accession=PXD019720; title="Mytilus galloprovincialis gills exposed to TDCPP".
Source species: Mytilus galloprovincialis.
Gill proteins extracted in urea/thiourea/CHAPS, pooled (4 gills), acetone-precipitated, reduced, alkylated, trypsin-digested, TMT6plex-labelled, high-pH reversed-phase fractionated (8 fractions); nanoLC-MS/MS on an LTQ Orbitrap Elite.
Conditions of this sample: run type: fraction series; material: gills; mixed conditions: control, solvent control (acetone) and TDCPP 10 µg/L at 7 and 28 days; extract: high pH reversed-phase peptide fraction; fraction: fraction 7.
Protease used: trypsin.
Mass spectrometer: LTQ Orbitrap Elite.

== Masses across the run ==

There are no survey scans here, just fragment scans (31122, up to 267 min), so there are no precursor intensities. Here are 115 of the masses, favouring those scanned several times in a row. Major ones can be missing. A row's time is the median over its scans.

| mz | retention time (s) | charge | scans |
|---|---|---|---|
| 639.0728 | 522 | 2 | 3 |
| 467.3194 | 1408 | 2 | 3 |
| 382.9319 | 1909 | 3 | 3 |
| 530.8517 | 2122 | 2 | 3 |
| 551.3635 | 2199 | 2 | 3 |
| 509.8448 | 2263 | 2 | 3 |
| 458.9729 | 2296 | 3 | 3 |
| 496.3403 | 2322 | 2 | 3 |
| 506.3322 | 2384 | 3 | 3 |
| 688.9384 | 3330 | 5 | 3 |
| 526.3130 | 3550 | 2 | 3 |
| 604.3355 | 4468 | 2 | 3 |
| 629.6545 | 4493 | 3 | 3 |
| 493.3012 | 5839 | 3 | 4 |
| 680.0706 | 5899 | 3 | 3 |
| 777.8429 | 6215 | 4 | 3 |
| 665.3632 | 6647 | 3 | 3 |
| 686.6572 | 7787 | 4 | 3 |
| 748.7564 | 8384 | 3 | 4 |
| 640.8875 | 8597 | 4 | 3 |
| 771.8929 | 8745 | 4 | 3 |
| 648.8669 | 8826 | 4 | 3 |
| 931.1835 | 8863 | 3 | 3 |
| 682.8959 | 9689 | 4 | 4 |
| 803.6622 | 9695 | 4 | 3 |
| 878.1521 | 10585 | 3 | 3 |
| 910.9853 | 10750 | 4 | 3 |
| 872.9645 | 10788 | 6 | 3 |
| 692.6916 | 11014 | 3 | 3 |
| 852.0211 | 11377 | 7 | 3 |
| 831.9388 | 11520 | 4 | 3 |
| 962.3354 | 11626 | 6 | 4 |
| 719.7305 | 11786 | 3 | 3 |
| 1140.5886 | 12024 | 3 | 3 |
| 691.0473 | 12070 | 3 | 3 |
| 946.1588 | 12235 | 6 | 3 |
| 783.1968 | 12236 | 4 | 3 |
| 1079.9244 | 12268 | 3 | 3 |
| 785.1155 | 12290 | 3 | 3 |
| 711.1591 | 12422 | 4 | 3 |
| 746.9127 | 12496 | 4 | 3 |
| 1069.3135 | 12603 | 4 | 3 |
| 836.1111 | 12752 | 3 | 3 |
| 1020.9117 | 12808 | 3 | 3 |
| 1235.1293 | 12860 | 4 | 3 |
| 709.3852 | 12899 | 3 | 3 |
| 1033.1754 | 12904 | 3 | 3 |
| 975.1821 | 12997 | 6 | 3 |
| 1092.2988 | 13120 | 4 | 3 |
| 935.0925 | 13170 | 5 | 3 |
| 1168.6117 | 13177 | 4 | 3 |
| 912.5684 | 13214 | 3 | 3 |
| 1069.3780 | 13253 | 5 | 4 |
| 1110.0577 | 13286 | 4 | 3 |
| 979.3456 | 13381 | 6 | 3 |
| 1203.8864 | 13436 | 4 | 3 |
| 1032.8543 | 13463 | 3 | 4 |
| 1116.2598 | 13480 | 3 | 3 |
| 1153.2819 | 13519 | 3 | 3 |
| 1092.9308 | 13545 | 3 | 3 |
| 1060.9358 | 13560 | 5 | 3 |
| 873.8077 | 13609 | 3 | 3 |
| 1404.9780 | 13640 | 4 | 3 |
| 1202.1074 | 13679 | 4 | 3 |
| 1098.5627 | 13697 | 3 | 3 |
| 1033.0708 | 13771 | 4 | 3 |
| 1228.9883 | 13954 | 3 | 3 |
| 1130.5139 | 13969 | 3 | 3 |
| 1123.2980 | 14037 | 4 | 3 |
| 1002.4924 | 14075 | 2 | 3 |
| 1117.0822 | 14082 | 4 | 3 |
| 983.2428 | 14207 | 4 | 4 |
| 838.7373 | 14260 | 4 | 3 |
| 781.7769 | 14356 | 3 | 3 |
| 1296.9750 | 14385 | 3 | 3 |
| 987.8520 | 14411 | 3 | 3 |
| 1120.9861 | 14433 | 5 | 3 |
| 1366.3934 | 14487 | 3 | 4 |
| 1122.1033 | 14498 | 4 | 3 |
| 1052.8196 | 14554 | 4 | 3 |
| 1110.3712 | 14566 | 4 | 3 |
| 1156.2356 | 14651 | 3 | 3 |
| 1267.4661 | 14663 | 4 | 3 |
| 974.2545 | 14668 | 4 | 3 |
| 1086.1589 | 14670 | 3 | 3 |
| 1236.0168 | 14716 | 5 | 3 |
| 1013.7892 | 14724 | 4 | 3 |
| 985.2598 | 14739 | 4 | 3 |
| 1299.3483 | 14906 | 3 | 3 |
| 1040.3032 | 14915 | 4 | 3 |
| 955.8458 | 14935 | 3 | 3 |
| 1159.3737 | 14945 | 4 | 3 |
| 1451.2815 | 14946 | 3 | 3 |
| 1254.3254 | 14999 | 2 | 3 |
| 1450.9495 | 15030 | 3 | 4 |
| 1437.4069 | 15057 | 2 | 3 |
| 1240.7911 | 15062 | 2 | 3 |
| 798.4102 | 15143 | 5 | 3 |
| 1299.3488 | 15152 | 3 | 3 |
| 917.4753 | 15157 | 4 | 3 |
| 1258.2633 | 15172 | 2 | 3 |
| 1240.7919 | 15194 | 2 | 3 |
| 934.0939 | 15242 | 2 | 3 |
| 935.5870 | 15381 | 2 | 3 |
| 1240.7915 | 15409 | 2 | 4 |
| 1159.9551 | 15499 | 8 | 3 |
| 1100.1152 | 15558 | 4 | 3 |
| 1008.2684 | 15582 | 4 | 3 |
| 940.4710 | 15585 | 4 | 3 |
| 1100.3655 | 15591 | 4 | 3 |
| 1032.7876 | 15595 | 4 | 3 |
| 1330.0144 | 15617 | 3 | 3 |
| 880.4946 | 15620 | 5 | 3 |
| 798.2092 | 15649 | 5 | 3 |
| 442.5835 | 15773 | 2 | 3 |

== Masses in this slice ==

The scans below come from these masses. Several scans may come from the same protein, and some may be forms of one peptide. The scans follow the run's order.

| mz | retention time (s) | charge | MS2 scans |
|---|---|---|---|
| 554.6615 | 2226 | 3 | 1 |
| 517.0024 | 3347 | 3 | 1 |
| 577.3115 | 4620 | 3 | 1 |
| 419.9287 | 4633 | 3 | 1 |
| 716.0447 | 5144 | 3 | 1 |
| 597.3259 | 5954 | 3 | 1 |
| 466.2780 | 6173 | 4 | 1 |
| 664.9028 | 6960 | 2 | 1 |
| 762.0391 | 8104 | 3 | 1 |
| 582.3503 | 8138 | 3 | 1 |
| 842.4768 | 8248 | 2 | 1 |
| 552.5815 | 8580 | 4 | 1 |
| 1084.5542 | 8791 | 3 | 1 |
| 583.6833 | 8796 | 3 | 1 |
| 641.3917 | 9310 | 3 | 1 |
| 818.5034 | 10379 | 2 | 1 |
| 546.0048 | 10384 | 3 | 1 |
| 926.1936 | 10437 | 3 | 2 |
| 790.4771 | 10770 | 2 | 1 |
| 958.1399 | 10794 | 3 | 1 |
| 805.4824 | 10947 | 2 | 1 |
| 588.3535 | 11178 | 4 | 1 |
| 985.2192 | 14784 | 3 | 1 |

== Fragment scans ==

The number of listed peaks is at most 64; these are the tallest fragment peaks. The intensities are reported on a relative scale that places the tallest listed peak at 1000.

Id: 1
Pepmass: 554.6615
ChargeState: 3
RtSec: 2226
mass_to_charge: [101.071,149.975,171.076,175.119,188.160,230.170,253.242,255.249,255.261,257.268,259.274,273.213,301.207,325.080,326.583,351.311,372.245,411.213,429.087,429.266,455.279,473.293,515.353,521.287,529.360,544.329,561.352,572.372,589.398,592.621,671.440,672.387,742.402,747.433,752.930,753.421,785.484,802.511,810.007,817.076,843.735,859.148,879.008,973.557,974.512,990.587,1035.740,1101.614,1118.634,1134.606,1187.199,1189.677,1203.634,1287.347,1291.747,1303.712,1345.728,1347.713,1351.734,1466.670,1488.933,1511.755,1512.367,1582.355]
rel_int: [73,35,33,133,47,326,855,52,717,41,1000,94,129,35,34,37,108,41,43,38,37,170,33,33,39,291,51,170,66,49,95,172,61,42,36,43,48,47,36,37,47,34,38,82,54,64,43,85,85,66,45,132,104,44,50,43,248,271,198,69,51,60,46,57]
Fragment ions:
y1 175.12
y3 589.40
y5 802.51
y7 990.59
y9 1189.68
b1 301.21
b2 372.25
b3 473.29
b4 544.33
b5 672.39
b8 974.51
y2-NH3 515.35
y3-NH3 572.37
y4-NH3 671.44
y5-NH3 785.48
y7-NH3 973.56
y8-NH3 1101.61
b3-H2O 455.28
a1 273.21
Q immonium 101.07
whole tag 230.17
Putative peptide: (tmt)-AATAQSTNVGK(tmt)R [99%]
From: Myosin regulatory light chain 12 (MGAL_10B019163, A0A8B6GSF4)

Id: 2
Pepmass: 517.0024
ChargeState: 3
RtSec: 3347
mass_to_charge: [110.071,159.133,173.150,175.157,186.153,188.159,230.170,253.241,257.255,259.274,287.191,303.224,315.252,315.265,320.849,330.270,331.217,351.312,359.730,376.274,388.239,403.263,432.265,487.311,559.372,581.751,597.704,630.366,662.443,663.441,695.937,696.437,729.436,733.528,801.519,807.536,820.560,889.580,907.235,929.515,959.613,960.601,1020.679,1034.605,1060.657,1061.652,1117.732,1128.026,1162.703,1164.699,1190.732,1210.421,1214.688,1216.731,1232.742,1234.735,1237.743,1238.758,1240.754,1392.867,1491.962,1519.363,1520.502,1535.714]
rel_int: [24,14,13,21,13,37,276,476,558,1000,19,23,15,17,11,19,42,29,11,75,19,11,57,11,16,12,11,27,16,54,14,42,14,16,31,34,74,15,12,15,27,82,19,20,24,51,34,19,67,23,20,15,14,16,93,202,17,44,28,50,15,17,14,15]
Fragment ions:
y1 376.27
y2 733.53
y3 820.56
y5 1020.68
y6 1117.73
y6++ 559.37
b1 331.22
b2 432.27
b4 630.37
b5 729.44
a1 303.22
whole tag 230.17
Putative peptide: (tmt)-TTPTVSK(tmt)K(tmt) [90%]
From: Histone H1/5 (MGAL_10B007301, A0A8B6ETA9)

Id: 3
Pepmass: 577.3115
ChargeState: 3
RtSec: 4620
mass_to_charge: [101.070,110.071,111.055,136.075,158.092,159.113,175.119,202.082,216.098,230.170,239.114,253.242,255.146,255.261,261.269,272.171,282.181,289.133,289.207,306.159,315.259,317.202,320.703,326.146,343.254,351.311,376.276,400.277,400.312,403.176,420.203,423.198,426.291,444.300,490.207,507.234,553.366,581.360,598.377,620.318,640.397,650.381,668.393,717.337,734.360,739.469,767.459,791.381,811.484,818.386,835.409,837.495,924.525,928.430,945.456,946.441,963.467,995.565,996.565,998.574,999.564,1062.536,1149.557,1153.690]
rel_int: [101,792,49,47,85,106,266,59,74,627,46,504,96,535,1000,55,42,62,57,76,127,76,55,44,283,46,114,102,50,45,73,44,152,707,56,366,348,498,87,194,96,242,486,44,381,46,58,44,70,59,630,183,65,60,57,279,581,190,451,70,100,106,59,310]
Fragment ions:
y1 175.12
y2 306.16
y3 420.20
y4 507.23
y5 620.32
y6 734.36
y7 835.41
y8 963.47
y9 1062.54
y10 1149.56
b1 343.25
b2 444.30
b3 581.36
b4 668.39
b5 767.46
b7 996.57
y1-NH3 158.09
y2-NH3 289.13
y3-NH3 403.18
y4-NH3 490.21
y6-NH3 717.34
y7-NH3 818.39
y8-H2O 945.46
y8-NH3 946.44
b2-H2O 426.29
b3-H2O++ 282.18
b4-H2O 650.38
a1 315.26
a3 553.37
a4 640.40
a5 739.47
internal-SN 202.08
internal-TN 216.10
internal-TH 239.11
internal-THS 326.15
Q immonium 101.07
H immonium 110.07
whole tag 230.17
Putative peptide: (tmt)-ITHSVQTNLSNMR [99%]
From: Cilia- and flagella-associated protein 206 (MGAL_10B006720, A0A8B6GA24)

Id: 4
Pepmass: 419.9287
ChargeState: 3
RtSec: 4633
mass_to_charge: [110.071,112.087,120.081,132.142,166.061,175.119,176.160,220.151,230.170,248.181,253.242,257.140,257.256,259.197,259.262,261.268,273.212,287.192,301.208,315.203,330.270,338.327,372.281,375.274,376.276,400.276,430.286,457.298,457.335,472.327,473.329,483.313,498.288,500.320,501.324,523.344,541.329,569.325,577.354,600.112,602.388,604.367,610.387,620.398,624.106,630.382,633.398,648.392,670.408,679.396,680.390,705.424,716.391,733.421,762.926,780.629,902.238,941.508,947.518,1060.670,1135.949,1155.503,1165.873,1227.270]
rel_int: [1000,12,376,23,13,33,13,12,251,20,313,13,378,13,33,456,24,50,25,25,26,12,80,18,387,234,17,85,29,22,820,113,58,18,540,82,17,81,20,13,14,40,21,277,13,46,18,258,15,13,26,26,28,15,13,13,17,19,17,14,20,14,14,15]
Fragment ions:
y1 376.28
y2 473.33
y3 610.39
b1 287.19
b2 400.28
b3 501.32
b4 648.39
b3-H2O 483.31
b4-H2O 630.38
a1 259.20
a2 372.28
a4 620.40
H immonium 110.07
F immonium 120.08
whole tag 230.17
Putative peptide: (tmt)-GLTFHPK(tmt) [98%]
From: Coatomer subunit alpha (MGAL_10B085042, A0A8B6EAM9)

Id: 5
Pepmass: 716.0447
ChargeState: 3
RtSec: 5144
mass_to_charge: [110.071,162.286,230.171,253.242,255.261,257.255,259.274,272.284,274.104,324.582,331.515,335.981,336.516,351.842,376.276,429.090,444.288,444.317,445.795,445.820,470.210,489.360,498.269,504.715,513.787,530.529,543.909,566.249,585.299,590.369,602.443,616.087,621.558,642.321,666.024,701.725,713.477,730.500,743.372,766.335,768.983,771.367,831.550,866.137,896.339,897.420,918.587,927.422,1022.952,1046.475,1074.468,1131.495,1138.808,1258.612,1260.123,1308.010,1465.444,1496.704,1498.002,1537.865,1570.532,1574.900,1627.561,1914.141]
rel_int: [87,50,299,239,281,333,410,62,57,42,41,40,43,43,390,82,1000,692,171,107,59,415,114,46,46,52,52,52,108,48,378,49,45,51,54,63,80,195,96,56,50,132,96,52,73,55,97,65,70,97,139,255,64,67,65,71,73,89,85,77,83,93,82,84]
Fragment ions:
y1 376.28
y2 489.36
y3 602.44
y4 730.50
y5 831.55
y6 918.59
b2 498.27
b3 585.30
b4 642.32
b5 771.37
b8 1074.47
b9 1131.50
b9++ 566.25
y4-NH3 713.48
b7-H2O 927.42
a5 743.37
a8 1046.48
internal-SGE 274.10
H immonium 110.07
whole tag 230.17
Putative peptide: (tmt)-MHSGESSEGPSTQLLK(tmt) [99%]
From: Cilia- and flagella-associated protein 206 (MGAL_10B006720, A0A8B6GA24)

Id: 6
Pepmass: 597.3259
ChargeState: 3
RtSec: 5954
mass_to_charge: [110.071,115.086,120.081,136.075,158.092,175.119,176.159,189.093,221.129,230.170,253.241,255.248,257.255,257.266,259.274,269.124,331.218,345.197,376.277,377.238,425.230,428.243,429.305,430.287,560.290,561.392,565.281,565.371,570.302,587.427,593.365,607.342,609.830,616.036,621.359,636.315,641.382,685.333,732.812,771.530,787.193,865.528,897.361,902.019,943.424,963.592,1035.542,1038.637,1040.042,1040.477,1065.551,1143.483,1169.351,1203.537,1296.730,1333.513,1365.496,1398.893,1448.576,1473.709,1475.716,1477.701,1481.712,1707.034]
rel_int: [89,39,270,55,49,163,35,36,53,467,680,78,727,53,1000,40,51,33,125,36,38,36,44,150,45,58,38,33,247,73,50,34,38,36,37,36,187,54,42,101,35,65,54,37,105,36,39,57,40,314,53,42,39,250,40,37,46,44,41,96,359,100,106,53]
Fragment ions:
y1 175.12
y4 570.30
y5 685.33
y8 943.42
y9 1040.48
y10 1203.54
b1 587.43
y1-NH3 158.09
internal-PGN 269.12
F immonium 120.08
Y immonium 136.08
whole tag 230.17
Putative peptide: (tmt)-K(tmt)YPGNSDFTFR [99%]
From: Uncharacterized protein (MGAL_10B054671, A0A8B6E647)

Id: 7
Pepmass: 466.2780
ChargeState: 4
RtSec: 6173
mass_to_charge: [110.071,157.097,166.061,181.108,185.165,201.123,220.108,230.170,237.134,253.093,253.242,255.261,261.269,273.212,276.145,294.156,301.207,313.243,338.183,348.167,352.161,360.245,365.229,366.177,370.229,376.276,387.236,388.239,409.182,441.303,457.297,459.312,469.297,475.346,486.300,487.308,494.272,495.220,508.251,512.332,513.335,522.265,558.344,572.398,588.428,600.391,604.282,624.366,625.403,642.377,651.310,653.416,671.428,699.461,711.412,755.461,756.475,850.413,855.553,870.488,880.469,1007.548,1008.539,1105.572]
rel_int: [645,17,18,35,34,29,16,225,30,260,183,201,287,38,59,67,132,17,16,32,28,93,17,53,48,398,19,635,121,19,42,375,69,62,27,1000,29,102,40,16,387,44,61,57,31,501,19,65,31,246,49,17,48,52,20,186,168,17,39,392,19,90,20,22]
Fragment ions:
y1 376.28
y2 513.34
y3 642.38
y4 755.46
y5 870.49
y6 1007.55
b1 301.21
b2 388.24
b3 487.31
b4 600.39
b5 699.46
b6 756.48
b7 855.55
y3-H2O 624.37
b2-H2O 370.23
b3-H2O 469.30
a1 273.21
a2 360.25
a3 459.31
a4 572.40
internal-VG 157.10
internal-VH 237.13
internal-HD 253.09
internal-GVH 294.16
internal-VHD 352.16
internal-HDL 366.18
internal-GVHD 409.18
internal-HDLE 495.22
H immonium 110.07
whole tag 230.17
Putative peptide: (tmt)-ASVLVGVHDLEHK(tmt) [99%]
From: CXXC motif containing zinc binding protein (MGAL_10B044146, A0A8B6HPX6)

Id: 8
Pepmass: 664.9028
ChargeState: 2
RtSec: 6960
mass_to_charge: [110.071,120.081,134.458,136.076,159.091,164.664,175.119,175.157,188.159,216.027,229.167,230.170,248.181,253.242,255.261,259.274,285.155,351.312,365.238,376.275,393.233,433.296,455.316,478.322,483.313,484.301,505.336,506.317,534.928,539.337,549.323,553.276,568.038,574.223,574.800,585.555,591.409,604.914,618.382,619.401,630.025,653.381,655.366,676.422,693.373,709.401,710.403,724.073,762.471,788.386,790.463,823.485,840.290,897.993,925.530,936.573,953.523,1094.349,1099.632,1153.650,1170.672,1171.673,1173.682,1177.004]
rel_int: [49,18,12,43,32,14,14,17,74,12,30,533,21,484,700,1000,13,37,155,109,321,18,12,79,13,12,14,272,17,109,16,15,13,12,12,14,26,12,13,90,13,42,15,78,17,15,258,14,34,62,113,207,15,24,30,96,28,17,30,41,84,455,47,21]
Fragment ions:
y1 376.28
y2 539.34
y3 653.38
y4 710.40
y5 823.49
y6 936.57
b1 393.23
b2 506.32
b3 619.40
b4 676.42
b5 790.46
b6 953.52
y4-NH3 693.37
a1 365.24
a2 478.32
a3 591.41
a5 762.47
a6 925.53
internal-IGN 285.16
Y immonium 136.08
whole tag 230.17
Putative peptide: (tmt)-YIIGNYK(tmt) [99%]
From: Histone H1/5 (MGAL_10B007301, A0A8B6ETA9)

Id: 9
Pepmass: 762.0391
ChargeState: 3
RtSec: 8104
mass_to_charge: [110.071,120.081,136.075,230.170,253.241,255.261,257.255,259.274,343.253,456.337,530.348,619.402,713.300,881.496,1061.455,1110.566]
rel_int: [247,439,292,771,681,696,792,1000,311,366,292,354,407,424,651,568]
Fragment ions:
y5 713.30
y9 1061.46
b1 343.25
b2 456.34
b3 619.40
b5 881.50
b7 1110.57
H immonium 110.07
F immonium 120.08
Y immonium 136.08
whole tag 230.17
Putative peptide: (tmt)-LIYFDNDIGGPHYQC(cam)SR [90%]
From: Acylamino-acid-releasing enzyme (MGAL_10B084069, A0A8B6HG56)

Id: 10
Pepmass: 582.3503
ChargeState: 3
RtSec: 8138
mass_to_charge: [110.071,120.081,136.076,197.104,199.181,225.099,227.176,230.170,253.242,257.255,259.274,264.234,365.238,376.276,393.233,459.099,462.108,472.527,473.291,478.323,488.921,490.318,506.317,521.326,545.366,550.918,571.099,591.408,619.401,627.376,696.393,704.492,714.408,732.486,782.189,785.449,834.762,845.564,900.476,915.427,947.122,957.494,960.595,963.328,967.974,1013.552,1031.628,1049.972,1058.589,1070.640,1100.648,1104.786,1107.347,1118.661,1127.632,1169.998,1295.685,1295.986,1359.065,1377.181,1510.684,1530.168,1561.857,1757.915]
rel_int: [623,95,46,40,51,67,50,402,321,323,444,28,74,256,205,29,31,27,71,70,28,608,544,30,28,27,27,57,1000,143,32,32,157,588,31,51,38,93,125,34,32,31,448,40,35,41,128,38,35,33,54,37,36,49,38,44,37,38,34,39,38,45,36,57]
Fragment ions:
y1 376.28
y2 490.32
y3 627.38
y4 714.41
y5 785.45
y6 900.48
y7 1013.55
b1 393.23
b2 506.32
b3 619.40
b4 732.49
b5 845.56
b6 960.60
b7 1031.63
b8 1118.66
y2-NH3 473.29
y4-H2O 696.39
b8-H2O 1100.65
a1 365.24
a2 478.32
a3 591.41
a4 704.49
internal-SH-CO 197.10
internal-LL-CO 199.18
internal-SH 225.10
internal-LL 227.18
H immonium 110.07
Y immonium 136.08
whole tag 230.17
Putative peptide: (tmt)-YLLILDASHNK(tmt) [99%]
From: Guanylate kinase-like domain-containing protein (MGAL_10B047624, A0A8B6F3U8)

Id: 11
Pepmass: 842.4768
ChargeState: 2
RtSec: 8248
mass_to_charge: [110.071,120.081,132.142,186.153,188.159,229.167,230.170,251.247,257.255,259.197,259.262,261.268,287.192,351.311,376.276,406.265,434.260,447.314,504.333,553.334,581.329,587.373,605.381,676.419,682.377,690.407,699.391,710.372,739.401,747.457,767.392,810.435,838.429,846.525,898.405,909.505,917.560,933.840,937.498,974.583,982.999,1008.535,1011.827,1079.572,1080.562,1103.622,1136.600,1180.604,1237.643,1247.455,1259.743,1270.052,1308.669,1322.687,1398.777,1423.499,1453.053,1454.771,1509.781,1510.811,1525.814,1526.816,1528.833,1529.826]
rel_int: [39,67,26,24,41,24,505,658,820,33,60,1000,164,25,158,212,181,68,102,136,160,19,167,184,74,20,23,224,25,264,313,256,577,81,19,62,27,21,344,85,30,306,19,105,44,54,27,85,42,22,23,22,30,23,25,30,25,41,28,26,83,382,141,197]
Fragment ions:
y1 376.28
y2 447.31
y3 504.33
y4 605.38
y5 676.42
y6 747.46
y7 846.53
y8 917.56
y9 974.58
y10 1103.62
y12++ 699.39
b1 287.19
b2 434.26
b3 581.33
b4 710.37
b5 767.39
b6 838.43
b7 937.50
b8 1008.54
b9 1079.57
b11 1237.64
b12 1308.67
y4-H2O 587.37
a1 259.20
a2 406.27
a3 553.33
a4 682.38
a5 739.40
a6 810.44
a7 909.51
F immonium 120.08
whole tag 230.17
Putative peptide: (tmt)-GFFEGAVAATGAK(tmt) [99%]
From: Coatomer subunit alpha (MGAL_10B085042, A0A8B6EAM9)

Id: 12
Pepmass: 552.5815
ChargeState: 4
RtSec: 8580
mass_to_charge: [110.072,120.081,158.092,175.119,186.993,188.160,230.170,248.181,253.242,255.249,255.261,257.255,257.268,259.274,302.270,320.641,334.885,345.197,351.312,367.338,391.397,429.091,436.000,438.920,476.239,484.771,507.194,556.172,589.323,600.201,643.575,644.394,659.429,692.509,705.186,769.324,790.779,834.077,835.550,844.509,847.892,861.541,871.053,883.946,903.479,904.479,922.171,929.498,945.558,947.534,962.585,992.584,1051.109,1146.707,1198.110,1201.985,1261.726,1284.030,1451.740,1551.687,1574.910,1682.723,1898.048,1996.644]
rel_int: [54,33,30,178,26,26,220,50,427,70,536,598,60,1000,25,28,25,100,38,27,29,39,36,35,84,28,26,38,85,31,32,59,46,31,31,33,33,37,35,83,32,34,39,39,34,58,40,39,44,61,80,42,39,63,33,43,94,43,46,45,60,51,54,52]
Fragment ions:
y1 175.12
y5 861.54
y6 962.59
y8 1146.71
y9 1261.73
b1 345.20
b2 476.24
b3 589.32
y1-NH3 158.09
y3-NH3 644.39
y5-NH3 844.51
y6-NH3 945.56
whole tag 230.17
Putative peptide: (tmt)-DMIK(tmt)DALTSLK(tmt)ER [99%]
From: Histone H1/5 (MGAL_10B007301, A0A8B6ETA9)

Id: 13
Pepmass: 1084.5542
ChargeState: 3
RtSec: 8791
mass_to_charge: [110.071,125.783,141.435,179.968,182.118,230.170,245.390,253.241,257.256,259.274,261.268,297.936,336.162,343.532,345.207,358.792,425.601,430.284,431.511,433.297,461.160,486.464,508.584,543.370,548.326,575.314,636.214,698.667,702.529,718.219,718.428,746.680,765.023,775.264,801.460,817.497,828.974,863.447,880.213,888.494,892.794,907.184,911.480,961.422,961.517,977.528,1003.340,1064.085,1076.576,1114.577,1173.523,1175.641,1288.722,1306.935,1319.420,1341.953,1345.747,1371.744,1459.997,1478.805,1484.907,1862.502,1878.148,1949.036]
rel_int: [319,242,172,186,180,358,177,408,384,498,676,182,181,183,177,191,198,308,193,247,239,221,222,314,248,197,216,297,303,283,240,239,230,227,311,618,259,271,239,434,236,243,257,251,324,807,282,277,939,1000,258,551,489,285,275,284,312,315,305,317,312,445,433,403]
Fragment ions:
y2 433.30
y3 548.33
y5 718.43
y6 817.50
y7 977.53
y8 1114.58
b2 430.28
b3 543.37
b7 801.46
b8 888.49
b10 1076.58
b11 1175.64
b12 1288.72
b13 1345.75
internal-C(cam)YH 461.16
H immonium 110.07
whole tag 230.17
Putative peptide: (tmt)-TVLSGGGSTSVIGPDGSIC(cam)YHC(cam)VGLDGK(tmt) [99%]
From: Uncharacterized protein (MGAL_10B054671, A0A8B6E647)

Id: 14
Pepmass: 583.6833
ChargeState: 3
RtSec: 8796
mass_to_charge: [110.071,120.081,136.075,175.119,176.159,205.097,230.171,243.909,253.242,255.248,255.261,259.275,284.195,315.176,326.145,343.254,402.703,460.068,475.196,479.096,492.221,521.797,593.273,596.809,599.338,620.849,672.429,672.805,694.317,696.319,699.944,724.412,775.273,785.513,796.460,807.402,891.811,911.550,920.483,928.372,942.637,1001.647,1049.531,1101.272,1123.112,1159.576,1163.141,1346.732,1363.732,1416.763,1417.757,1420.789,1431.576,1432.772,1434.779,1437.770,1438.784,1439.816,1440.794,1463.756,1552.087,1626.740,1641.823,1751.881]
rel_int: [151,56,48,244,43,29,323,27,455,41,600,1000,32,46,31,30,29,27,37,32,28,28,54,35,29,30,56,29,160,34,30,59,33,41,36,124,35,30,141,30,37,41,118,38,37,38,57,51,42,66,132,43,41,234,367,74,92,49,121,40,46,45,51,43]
Fragment ions:
y1 175.12
y4 492.22
y5 593.27
y6 694.32
y7 807.40
y8 920.48
y9 1049.53
b1 343.25
b4 942.64
y4-NH3 475.20
whole tag 230.17
Putative peptide: (tmt)-LK(tmt)ELLTTMGER [99%]
From: Myosin regulatory light chain 12 (MGAL_10B019163, A0A8B6GSF4)

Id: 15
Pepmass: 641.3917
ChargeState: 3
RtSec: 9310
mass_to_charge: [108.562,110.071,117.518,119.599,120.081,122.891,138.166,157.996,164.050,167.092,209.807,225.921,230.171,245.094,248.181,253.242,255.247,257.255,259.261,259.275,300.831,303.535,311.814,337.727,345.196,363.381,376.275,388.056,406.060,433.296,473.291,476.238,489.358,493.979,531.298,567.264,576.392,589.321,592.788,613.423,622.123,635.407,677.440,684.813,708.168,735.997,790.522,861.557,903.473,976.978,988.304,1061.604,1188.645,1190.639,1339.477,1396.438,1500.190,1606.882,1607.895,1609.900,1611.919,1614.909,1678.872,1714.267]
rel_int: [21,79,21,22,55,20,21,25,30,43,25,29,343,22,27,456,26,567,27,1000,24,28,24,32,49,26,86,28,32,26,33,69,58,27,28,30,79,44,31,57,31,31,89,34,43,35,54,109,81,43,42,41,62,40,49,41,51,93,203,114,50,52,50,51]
Against scan 12, this peptide measures about 285.14 Da lighter. Recurring here: that scan's b1, b2 and b3. Moved by the same mass: scan 12's y5 to 576.39 (y3 here), y6 to 677.44 (y4 here), y8 to 861.56 (y6 here).
Fragment ions:
y1 376.28
y2 489.36
y3 576.39
y4 677.44
y5 790.52
y6 861.56
b1 345.20
b2 476.24
b3 589.32
b5 1061.60
whole tag 230.17
Putative peptide: (tmt)-DMIK(tmt)DALTSLK(tmt) [90%]
From: Histone H1/5 (MGAL_10B007301, A0A8B6ETA9)

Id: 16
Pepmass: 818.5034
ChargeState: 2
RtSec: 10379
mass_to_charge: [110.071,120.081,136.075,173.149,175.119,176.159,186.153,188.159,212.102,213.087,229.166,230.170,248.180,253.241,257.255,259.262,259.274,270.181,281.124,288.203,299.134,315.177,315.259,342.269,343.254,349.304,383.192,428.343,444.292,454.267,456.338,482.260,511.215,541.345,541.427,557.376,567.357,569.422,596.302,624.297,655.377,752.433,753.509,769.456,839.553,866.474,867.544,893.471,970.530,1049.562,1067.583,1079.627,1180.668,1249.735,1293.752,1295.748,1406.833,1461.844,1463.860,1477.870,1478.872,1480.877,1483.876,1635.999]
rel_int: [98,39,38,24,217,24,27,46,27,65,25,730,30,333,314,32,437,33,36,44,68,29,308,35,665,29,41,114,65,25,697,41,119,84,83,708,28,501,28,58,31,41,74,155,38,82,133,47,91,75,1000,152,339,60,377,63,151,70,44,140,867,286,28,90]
Fragment ions:
y1 175.12
y2 288.20
y4 444.29
y5 557.38
y7 769.46
y9 970.53
y10 1067.58
y11 1180.67
y12 1293.75
b1 343.25
b2 456.34
b3 569.42
b5 753.51
b6 867.54
b8 1079.63
b10 1249.74
y6-NH3 655.38
y7-NH3 752.43
y8-NH3 866.47
a1 315.26
a2 428.34
a3 541.43
a6 839.55
prec 1636.00
internal-NP 212.10
internal-PD 213.09
internal-IGV 270.18
internal-PSN-H2O 281.12
internal-PSN 299.13
internal-PDIG 383.19
internal-PDIGV 482.26
internal-PSNPD 511.22
internal-PSNPDI 624.30
whole tag 230.17
Putative peptide: (tmt)-LLLPSNPDIGVLR [99%]
From: Cilia- and flagella-associated protein 206 (MGAL_10B006720, A0A8B6GA24)

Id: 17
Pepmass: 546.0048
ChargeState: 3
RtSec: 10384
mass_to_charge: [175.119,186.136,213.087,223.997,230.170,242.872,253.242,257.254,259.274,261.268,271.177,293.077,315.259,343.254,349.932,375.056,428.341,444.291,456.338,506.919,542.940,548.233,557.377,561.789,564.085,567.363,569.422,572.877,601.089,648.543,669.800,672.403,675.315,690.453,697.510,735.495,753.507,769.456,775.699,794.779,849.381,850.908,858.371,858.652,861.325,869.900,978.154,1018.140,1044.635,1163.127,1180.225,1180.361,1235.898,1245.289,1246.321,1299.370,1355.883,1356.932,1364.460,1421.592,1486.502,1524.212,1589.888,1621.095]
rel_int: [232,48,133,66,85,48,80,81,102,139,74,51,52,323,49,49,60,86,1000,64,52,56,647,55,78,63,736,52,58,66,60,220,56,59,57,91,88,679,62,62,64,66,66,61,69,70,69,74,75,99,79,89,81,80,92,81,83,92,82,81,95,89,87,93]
The same neutral mass as scan 16, in a different charge state and at about the same time. The peaks in common include scan 16's b1, b2, b3, b5, y1, y4, y5 and y7.
Fragment ions:
y1 175.12
y4 444.29
y5 557.38
y6 672.40
y7 769.46
b1 343.25
b2 456.34
b3 569.42
b5 753.51
y2-NH3 271.18
b5-H2O 735.50
a1 315.26
a2 428.34
internal-PD 213.09
whole tag 230.17
Putative peptide: (tmt)-LLLPSNPDIGVLR [99%]
From: Cilia- and flagella-associated protein 206 (MGAL_10B006720, A0A8B6GA24)

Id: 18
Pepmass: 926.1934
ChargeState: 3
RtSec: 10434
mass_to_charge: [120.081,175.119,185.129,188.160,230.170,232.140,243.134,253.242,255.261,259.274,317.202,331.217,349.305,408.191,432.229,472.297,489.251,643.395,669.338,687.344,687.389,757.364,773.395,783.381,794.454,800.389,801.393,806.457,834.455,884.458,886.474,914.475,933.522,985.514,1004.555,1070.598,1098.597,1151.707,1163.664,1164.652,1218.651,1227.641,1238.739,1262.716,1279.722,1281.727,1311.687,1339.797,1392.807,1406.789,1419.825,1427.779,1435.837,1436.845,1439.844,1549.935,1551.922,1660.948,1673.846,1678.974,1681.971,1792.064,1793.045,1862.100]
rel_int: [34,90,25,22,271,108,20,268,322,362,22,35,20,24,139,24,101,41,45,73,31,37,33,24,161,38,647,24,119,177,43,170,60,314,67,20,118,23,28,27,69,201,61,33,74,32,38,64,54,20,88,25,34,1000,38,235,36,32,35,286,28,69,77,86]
Fragment ions:
y1 175.12
y6 794.45
y7 1151.71
y8 1238.74
y9 1339.80
y10 1436.85
y11 1549.94
y12 1678.97
y13 1792.06
b1 317.20
b2 432.23
b3 489.25
b5 687.34
b6 801.39
b7 914.48
b8 985.51
b9 1098.60
b10 1227.64
y10-NH3 1419.83
y12-H2O 1660.95
y19-NH3++ 1164.65
b5-H2O 669.34
b6-H2O 783.38
a6 773.40
a9 1070.60
internal-IA 185.13
internal-IE 243.13
internal-PFY 408.19
internal-PTSK(tmt) 643.40
F immonium 120.08
whole tag 230.17
Putative peptide: (tmt)-SDGPTNIAIELPTSK(tmt)PFYLVR [99%]
From: Apextrin C-terminal domain-containing protein (MGAL_10B090758, A0A8B6ER85)

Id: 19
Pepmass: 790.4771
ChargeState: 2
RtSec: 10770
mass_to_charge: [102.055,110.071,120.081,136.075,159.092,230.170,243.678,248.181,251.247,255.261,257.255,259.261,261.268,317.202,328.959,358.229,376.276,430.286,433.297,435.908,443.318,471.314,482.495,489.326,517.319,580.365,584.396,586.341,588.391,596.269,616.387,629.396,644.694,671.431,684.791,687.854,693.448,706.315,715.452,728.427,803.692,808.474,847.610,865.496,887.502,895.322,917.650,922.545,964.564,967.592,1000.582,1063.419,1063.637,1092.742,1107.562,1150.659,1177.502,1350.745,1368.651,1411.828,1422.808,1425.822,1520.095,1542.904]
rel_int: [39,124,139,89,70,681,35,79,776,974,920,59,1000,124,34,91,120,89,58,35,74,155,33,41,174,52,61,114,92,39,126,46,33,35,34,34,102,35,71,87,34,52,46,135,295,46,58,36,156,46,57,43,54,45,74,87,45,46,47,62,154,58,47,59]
Fragment ions:
y1 376.28
y2 433.30
y3 580.37
y4 693.45
y5 808.47
y6 865.50
y7 964.56
y8 1063.64
y9 1150.66
b1 317.20
b2 430.29
b3 517.32
b4 616.39
b5 715.45
b7 887.50
b8 1000.58
a3 489.33
a4 588.39
F immonium 120.08
whole tag 230.17
Putative peptide: (tmt)-SLSVVGDLFGK(tmt) [99%]
From: Uncharacterized protein (MGAL_10B076943, A0A8B6DNQ8)

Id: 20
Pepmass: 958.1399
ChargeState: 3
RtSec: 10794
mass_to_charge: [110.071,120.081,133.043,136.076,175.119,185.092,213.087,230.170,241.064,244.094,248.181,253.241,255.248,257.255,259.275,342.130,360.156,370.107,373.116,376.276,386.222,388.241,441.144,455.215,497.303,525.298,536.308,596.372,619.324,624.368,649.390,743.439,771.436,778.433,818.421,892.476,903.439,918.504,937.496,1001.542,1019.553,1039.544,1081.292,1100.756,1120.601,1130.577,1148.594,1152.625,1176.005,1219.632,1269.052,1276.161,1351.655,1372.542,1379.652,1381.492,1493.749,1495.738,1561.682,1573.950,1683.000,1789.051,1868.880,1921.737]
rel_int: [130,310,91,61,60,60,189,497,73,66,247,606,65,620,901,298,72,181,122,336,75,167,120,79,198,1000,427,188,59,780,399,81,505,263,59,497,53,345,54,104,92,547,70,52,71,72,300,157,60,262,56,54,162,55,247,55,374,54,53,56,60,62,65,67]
Fragment ions:
y1 376.28
y2 536.31
y3 649.39
y4 778.43
y5 892.48
y6 1039.54
y7 1152.63
y10 1493.75
b2 388.24
b3 525.30
b4 624.37
b5 771.44
b5++ 386.22
b6 918.50
b7 1019.55
b8 1148.59
b9 1219.63
b10 1379.65
b7-H2O 1001.54
b8-H2O 1130.58
a3 497.30
a4 596.37
a5 743.44
a8 1120.60
internal-PD-CO 185.09
internal-PD 213.09
internal-NE 244.09
internal-PDE 342.13
internal-C(cam)PD 373.12
internal-PDEL 455.22
H immonium 110.07
F immonium 120.08
C(cam) immonium 133.04
whole tag 230.17
Putative peptide: (tmt)-SAHVFFTEAC(cam)PDELFNELC(cam)K(tmt) [99%]
From: Syntaxin-binding protein 1 (MGAL_10B014175, A0A8B6GDM0)

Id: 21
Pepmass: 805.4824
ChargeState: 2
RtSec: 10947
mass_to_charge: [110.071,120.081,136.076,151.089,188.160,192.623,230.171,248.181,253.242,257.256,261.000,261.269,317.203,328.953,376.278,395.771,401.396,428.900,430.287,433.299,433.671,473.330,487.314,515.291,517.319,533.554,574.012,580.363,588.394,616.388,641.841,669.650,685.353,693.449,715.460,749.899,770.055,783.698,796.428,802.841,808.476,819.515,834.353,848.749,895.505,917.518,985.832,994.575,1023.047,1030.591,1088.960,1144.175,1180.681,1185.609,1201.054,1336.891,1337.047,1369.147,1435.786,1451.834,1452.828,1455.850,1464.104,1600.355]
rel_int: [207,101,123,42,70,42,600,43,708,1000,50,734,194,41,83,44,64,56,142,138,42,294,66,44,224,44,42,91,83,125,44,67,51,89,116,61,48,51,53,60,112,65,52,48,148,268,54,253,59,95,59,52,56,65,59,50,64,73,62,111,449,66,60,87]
Fragment ions:
y1 376.28
y2 433.30
y3 580.36
y4 693.45
y5 808.48
y6 895.51
y7 994.58
y9 1180.68
b1 317.20
b2 430.29
b3 517.32
b4 616.39
b5 715.46
b7 917.52
b8 1030.59
a4 588.39
F immonium 120.08
whole tag 230.17
Putative peptide: (tmt)-SLSVVSDLFGK(tmt) [99%]
From: Uncharacterized protein (MGAL_10B076943, A0A8B6DNQ8)

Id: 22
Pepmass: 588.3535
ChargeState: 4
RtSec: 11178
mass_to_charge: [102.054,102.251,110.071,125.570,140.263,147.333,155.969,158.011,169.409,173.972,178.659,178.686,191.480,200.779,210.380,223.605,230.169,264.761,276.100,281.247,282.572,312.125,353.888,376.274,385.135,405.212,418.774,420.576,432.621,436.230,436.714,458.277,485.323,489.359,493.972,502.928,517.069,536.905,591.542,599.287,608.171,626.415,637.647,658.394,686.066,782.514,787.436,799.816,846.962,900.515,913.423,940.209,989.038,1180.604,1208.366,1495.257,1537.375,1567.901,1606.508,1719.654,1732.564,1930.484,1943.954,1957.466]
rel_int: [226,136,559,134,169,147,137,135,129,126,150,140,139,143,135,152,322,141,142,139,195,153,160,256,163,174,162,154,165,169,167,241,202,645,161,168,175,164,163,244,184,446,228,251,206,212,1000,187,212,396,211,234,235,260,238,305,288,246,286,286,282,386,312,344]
Fragment ions:
y1 376.27
y2 489.36
y3 626.42
b2 458.28
b4 658.39
b5 787.44
b6 900.52
internal-QYI 405.21
internal-LGHQ 436.23
E immonium 102.05
H immonium 110.07
whole tag 230.17
Putative peptide: (tmt)-LDLSELLLGHQYIHLK(tmt) [90%]
From: DUF4550 domain-containing protein (MGAL_10B016198, A0A8B6CTG5)

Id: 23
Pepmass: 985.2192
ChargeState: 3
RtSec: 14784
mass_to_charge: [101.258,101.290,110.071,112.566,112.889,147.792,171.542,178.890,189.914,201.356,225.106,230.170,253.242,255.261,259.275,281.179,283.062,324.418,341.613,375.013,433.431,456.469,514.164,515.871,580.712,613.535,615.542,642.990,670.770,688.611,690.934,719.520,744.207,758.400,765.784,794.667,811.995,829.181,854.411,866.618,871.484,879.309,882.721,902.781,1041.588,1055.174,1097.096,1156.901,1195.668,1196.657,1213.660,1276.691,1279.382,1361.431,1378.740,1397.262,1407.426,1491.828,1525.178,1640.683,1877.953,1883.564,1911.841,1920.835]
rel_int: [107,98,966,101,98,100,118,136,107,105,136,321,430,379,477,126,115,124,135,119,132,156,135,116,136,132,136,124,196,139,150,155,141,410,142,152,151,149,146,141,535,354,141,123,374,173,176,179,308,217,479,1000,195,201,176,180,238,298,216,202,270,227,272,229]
Fragment ions:
y9 1276.69
b4 758.40
b5 871.48
b7 1041.59
b9-H2O 1195.67
H immonium 110.07
whole tag 230.17
Putative peptide: (tmt)-NWEVLIGATHLLTPEGFLEDLK(tmt) [60%]
From: Syntaxin-binding protein 1 (MGAL_10B014175, A0A8B6GDM0), if the peptide is right

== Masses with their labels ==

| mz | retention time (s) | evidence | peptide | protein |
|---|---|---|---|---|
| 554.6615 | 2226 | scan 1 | (tmt)-AATAQSTNVGK(tmt)R | Myosin regulatory light chain 12 (A0A8B6GSF4) |
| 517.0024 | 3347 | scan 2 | (tmt)-TTPTVSK(tmt)K(tmt) | Histone H1/5 (A0A8B6ETA9) |
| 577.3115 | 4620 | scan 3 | (tmt)-ITHSVQTNLSNMR | Cilia- and flagella-associated protein 206 (A0A8B6GA24) |
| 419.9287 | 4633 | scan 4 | (tmt)-GLTFHPK(tmt) | Coatomer subunit alpha (A0A8B6EAM9) |
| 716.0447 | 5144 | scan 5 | (tmt)-MHSGESSEGPSTQLLK(tmt) | Cilia- and flagella-associated protein 206 (A0A8B6GA24) |
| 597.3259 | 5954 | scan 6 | (tmt)-K(tmt)YPGNSDFTFR | Uncharacterized protein (A0A8B6E647) |
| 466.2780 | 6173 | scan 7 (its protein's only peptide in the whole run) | (tmt)-ASVLVGVHDLEHK(tmt) | CXXC motif containing zinc binding protein (A0A8B6HPX6) (rests on one peptide) |
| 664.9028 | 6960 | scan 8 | (tmt)-YIIGNYK(tmt) | Histone H1/5 (A0A8B6ETA9) |
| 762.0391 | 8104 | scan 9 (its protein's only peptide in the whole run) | (tmt)-LIYFDNDIGGPHYQC(cam)SR | Acylamino-acid-releasing enzyme (A0A8B6HG56) (rests on one peptide) |
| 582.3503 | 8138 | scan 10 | (tmt)-YLLILDASHNK(tmt) | Guanylate kinase-like domain-containing protein (A0A8B6F3U8) |
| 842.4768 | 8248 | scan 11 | (tmt)-GFFEGAVAATGAK(tmt) | Coatomer subunit alpha (A0A8B6EAM9) |
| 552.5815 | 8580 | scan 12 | (tmt)-DMIK(tmt)DALTSLK(tmt)ER | Histone H1/5 (A0A8B6ETA9) |
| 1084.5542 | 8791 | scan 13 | (tmt)-TVLSGGGSTSVIGPDGSIC(cam)YHC(cam)VGLDGK(tmt) | Uncharacterized protein (A0A8B6E647) |
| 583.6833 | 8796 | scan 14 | (tmt)-LK(tmt)ELLTTMGER | Myosin regulatory light chain 12 (A0A8B6GSF4) |
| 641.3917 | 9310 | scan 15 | (tmt)-DMIK(tmt)DALTSLK(tmt) | Histone H1/5 (A0A8B6ETA9) |
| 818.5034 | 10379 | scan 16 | (tmt)-LLLPSNPDIGVLR | Cilia- and flagella-associated protein 206 (A0A8B6GA24) |
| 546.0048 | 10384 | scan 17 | (tmt)-LLLPSNPDIGVLR | Cilia- and flagella-associated protein 206 (A0A8B6GA24) |
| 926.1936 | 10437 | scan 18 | (tmt)-SDGPTNIAIELPTSK(tmt)PFYLVR | Apextrin C-terminal domain-containing protein (A0A8B6ER85) |
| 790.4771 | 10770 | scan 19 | (tmt)-SLSVVGDLFGK(tmt) | Uncharacterized protein (A0A8B6DNQ8) |
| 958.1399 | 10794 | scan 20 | (tmt)-SAHVFFTEAC(cam)PDELFNELC(cam)K(tmt) | Syntaxin-binding protein 1 (A0A8B6GDM0) |
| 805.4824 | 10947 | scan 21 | (tmt)-SLSVVSDLFGK(tmt) | Uncharacterized protein (A0A8B6DNQ8) |
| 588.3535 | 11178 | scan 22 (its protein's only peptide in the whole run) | (tmt)-LDLSELLLGHQYIHLK(tmt) | DUF4550 domain-containing protein (A0A8B6CTG5) (rests on one peptide) |
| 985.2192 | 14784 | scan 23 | (tmt)-NWEVLIGATHLLTPEGFLEDLK(tmt) (uncertain) | Syntaxin-binding protein 1 (A0A8B6GDM0), if the peptide is right |

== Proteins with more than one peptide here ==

- Scans 1 and 14: 2 peptides of Myosin regulatory light chain 12 (MGAL_10B019163, A0A8B6GSF4). These scans cover residues 12-23 and 143-153 of its 190 residues.
- Scans 2, 8, 12 and 15: 4 peptides of Histone H1/5 (MGAL_10B007301, A0A8B6ETA9). These scans cover residues 35-42, 58-70 and 81-87 of its 204 residues.
- Scans 3, 5, 16 and 17: 3 peptides of Cilia- and flagella-associated protein 206 (MGAL_10B006720, A0A8B6GA24). These scans cover residues 247-262, 429-441 and 552-564 of its 622 residues.
- Scans 4 and 11: 2 peptides of Coatomer subunit alpha (MGAL_10B085042, A0A8B6EAM9). These scans cover residues 14-20 and 817-829 of its 1225 residues.
- Scans 6 and 13: 2 peptides of Uncharacterized protein (MGAL_10B054671, A0A8B6E647). These scans cover residues 804-842 of its 2322 residues.
- Scans 19 and 21: 2 peptides of Uncharacterized protein (MGAL_10B076943, A0A8B6DNQ8). These scans cover residues 546-556 and 1275-1285 of its 2371 residues.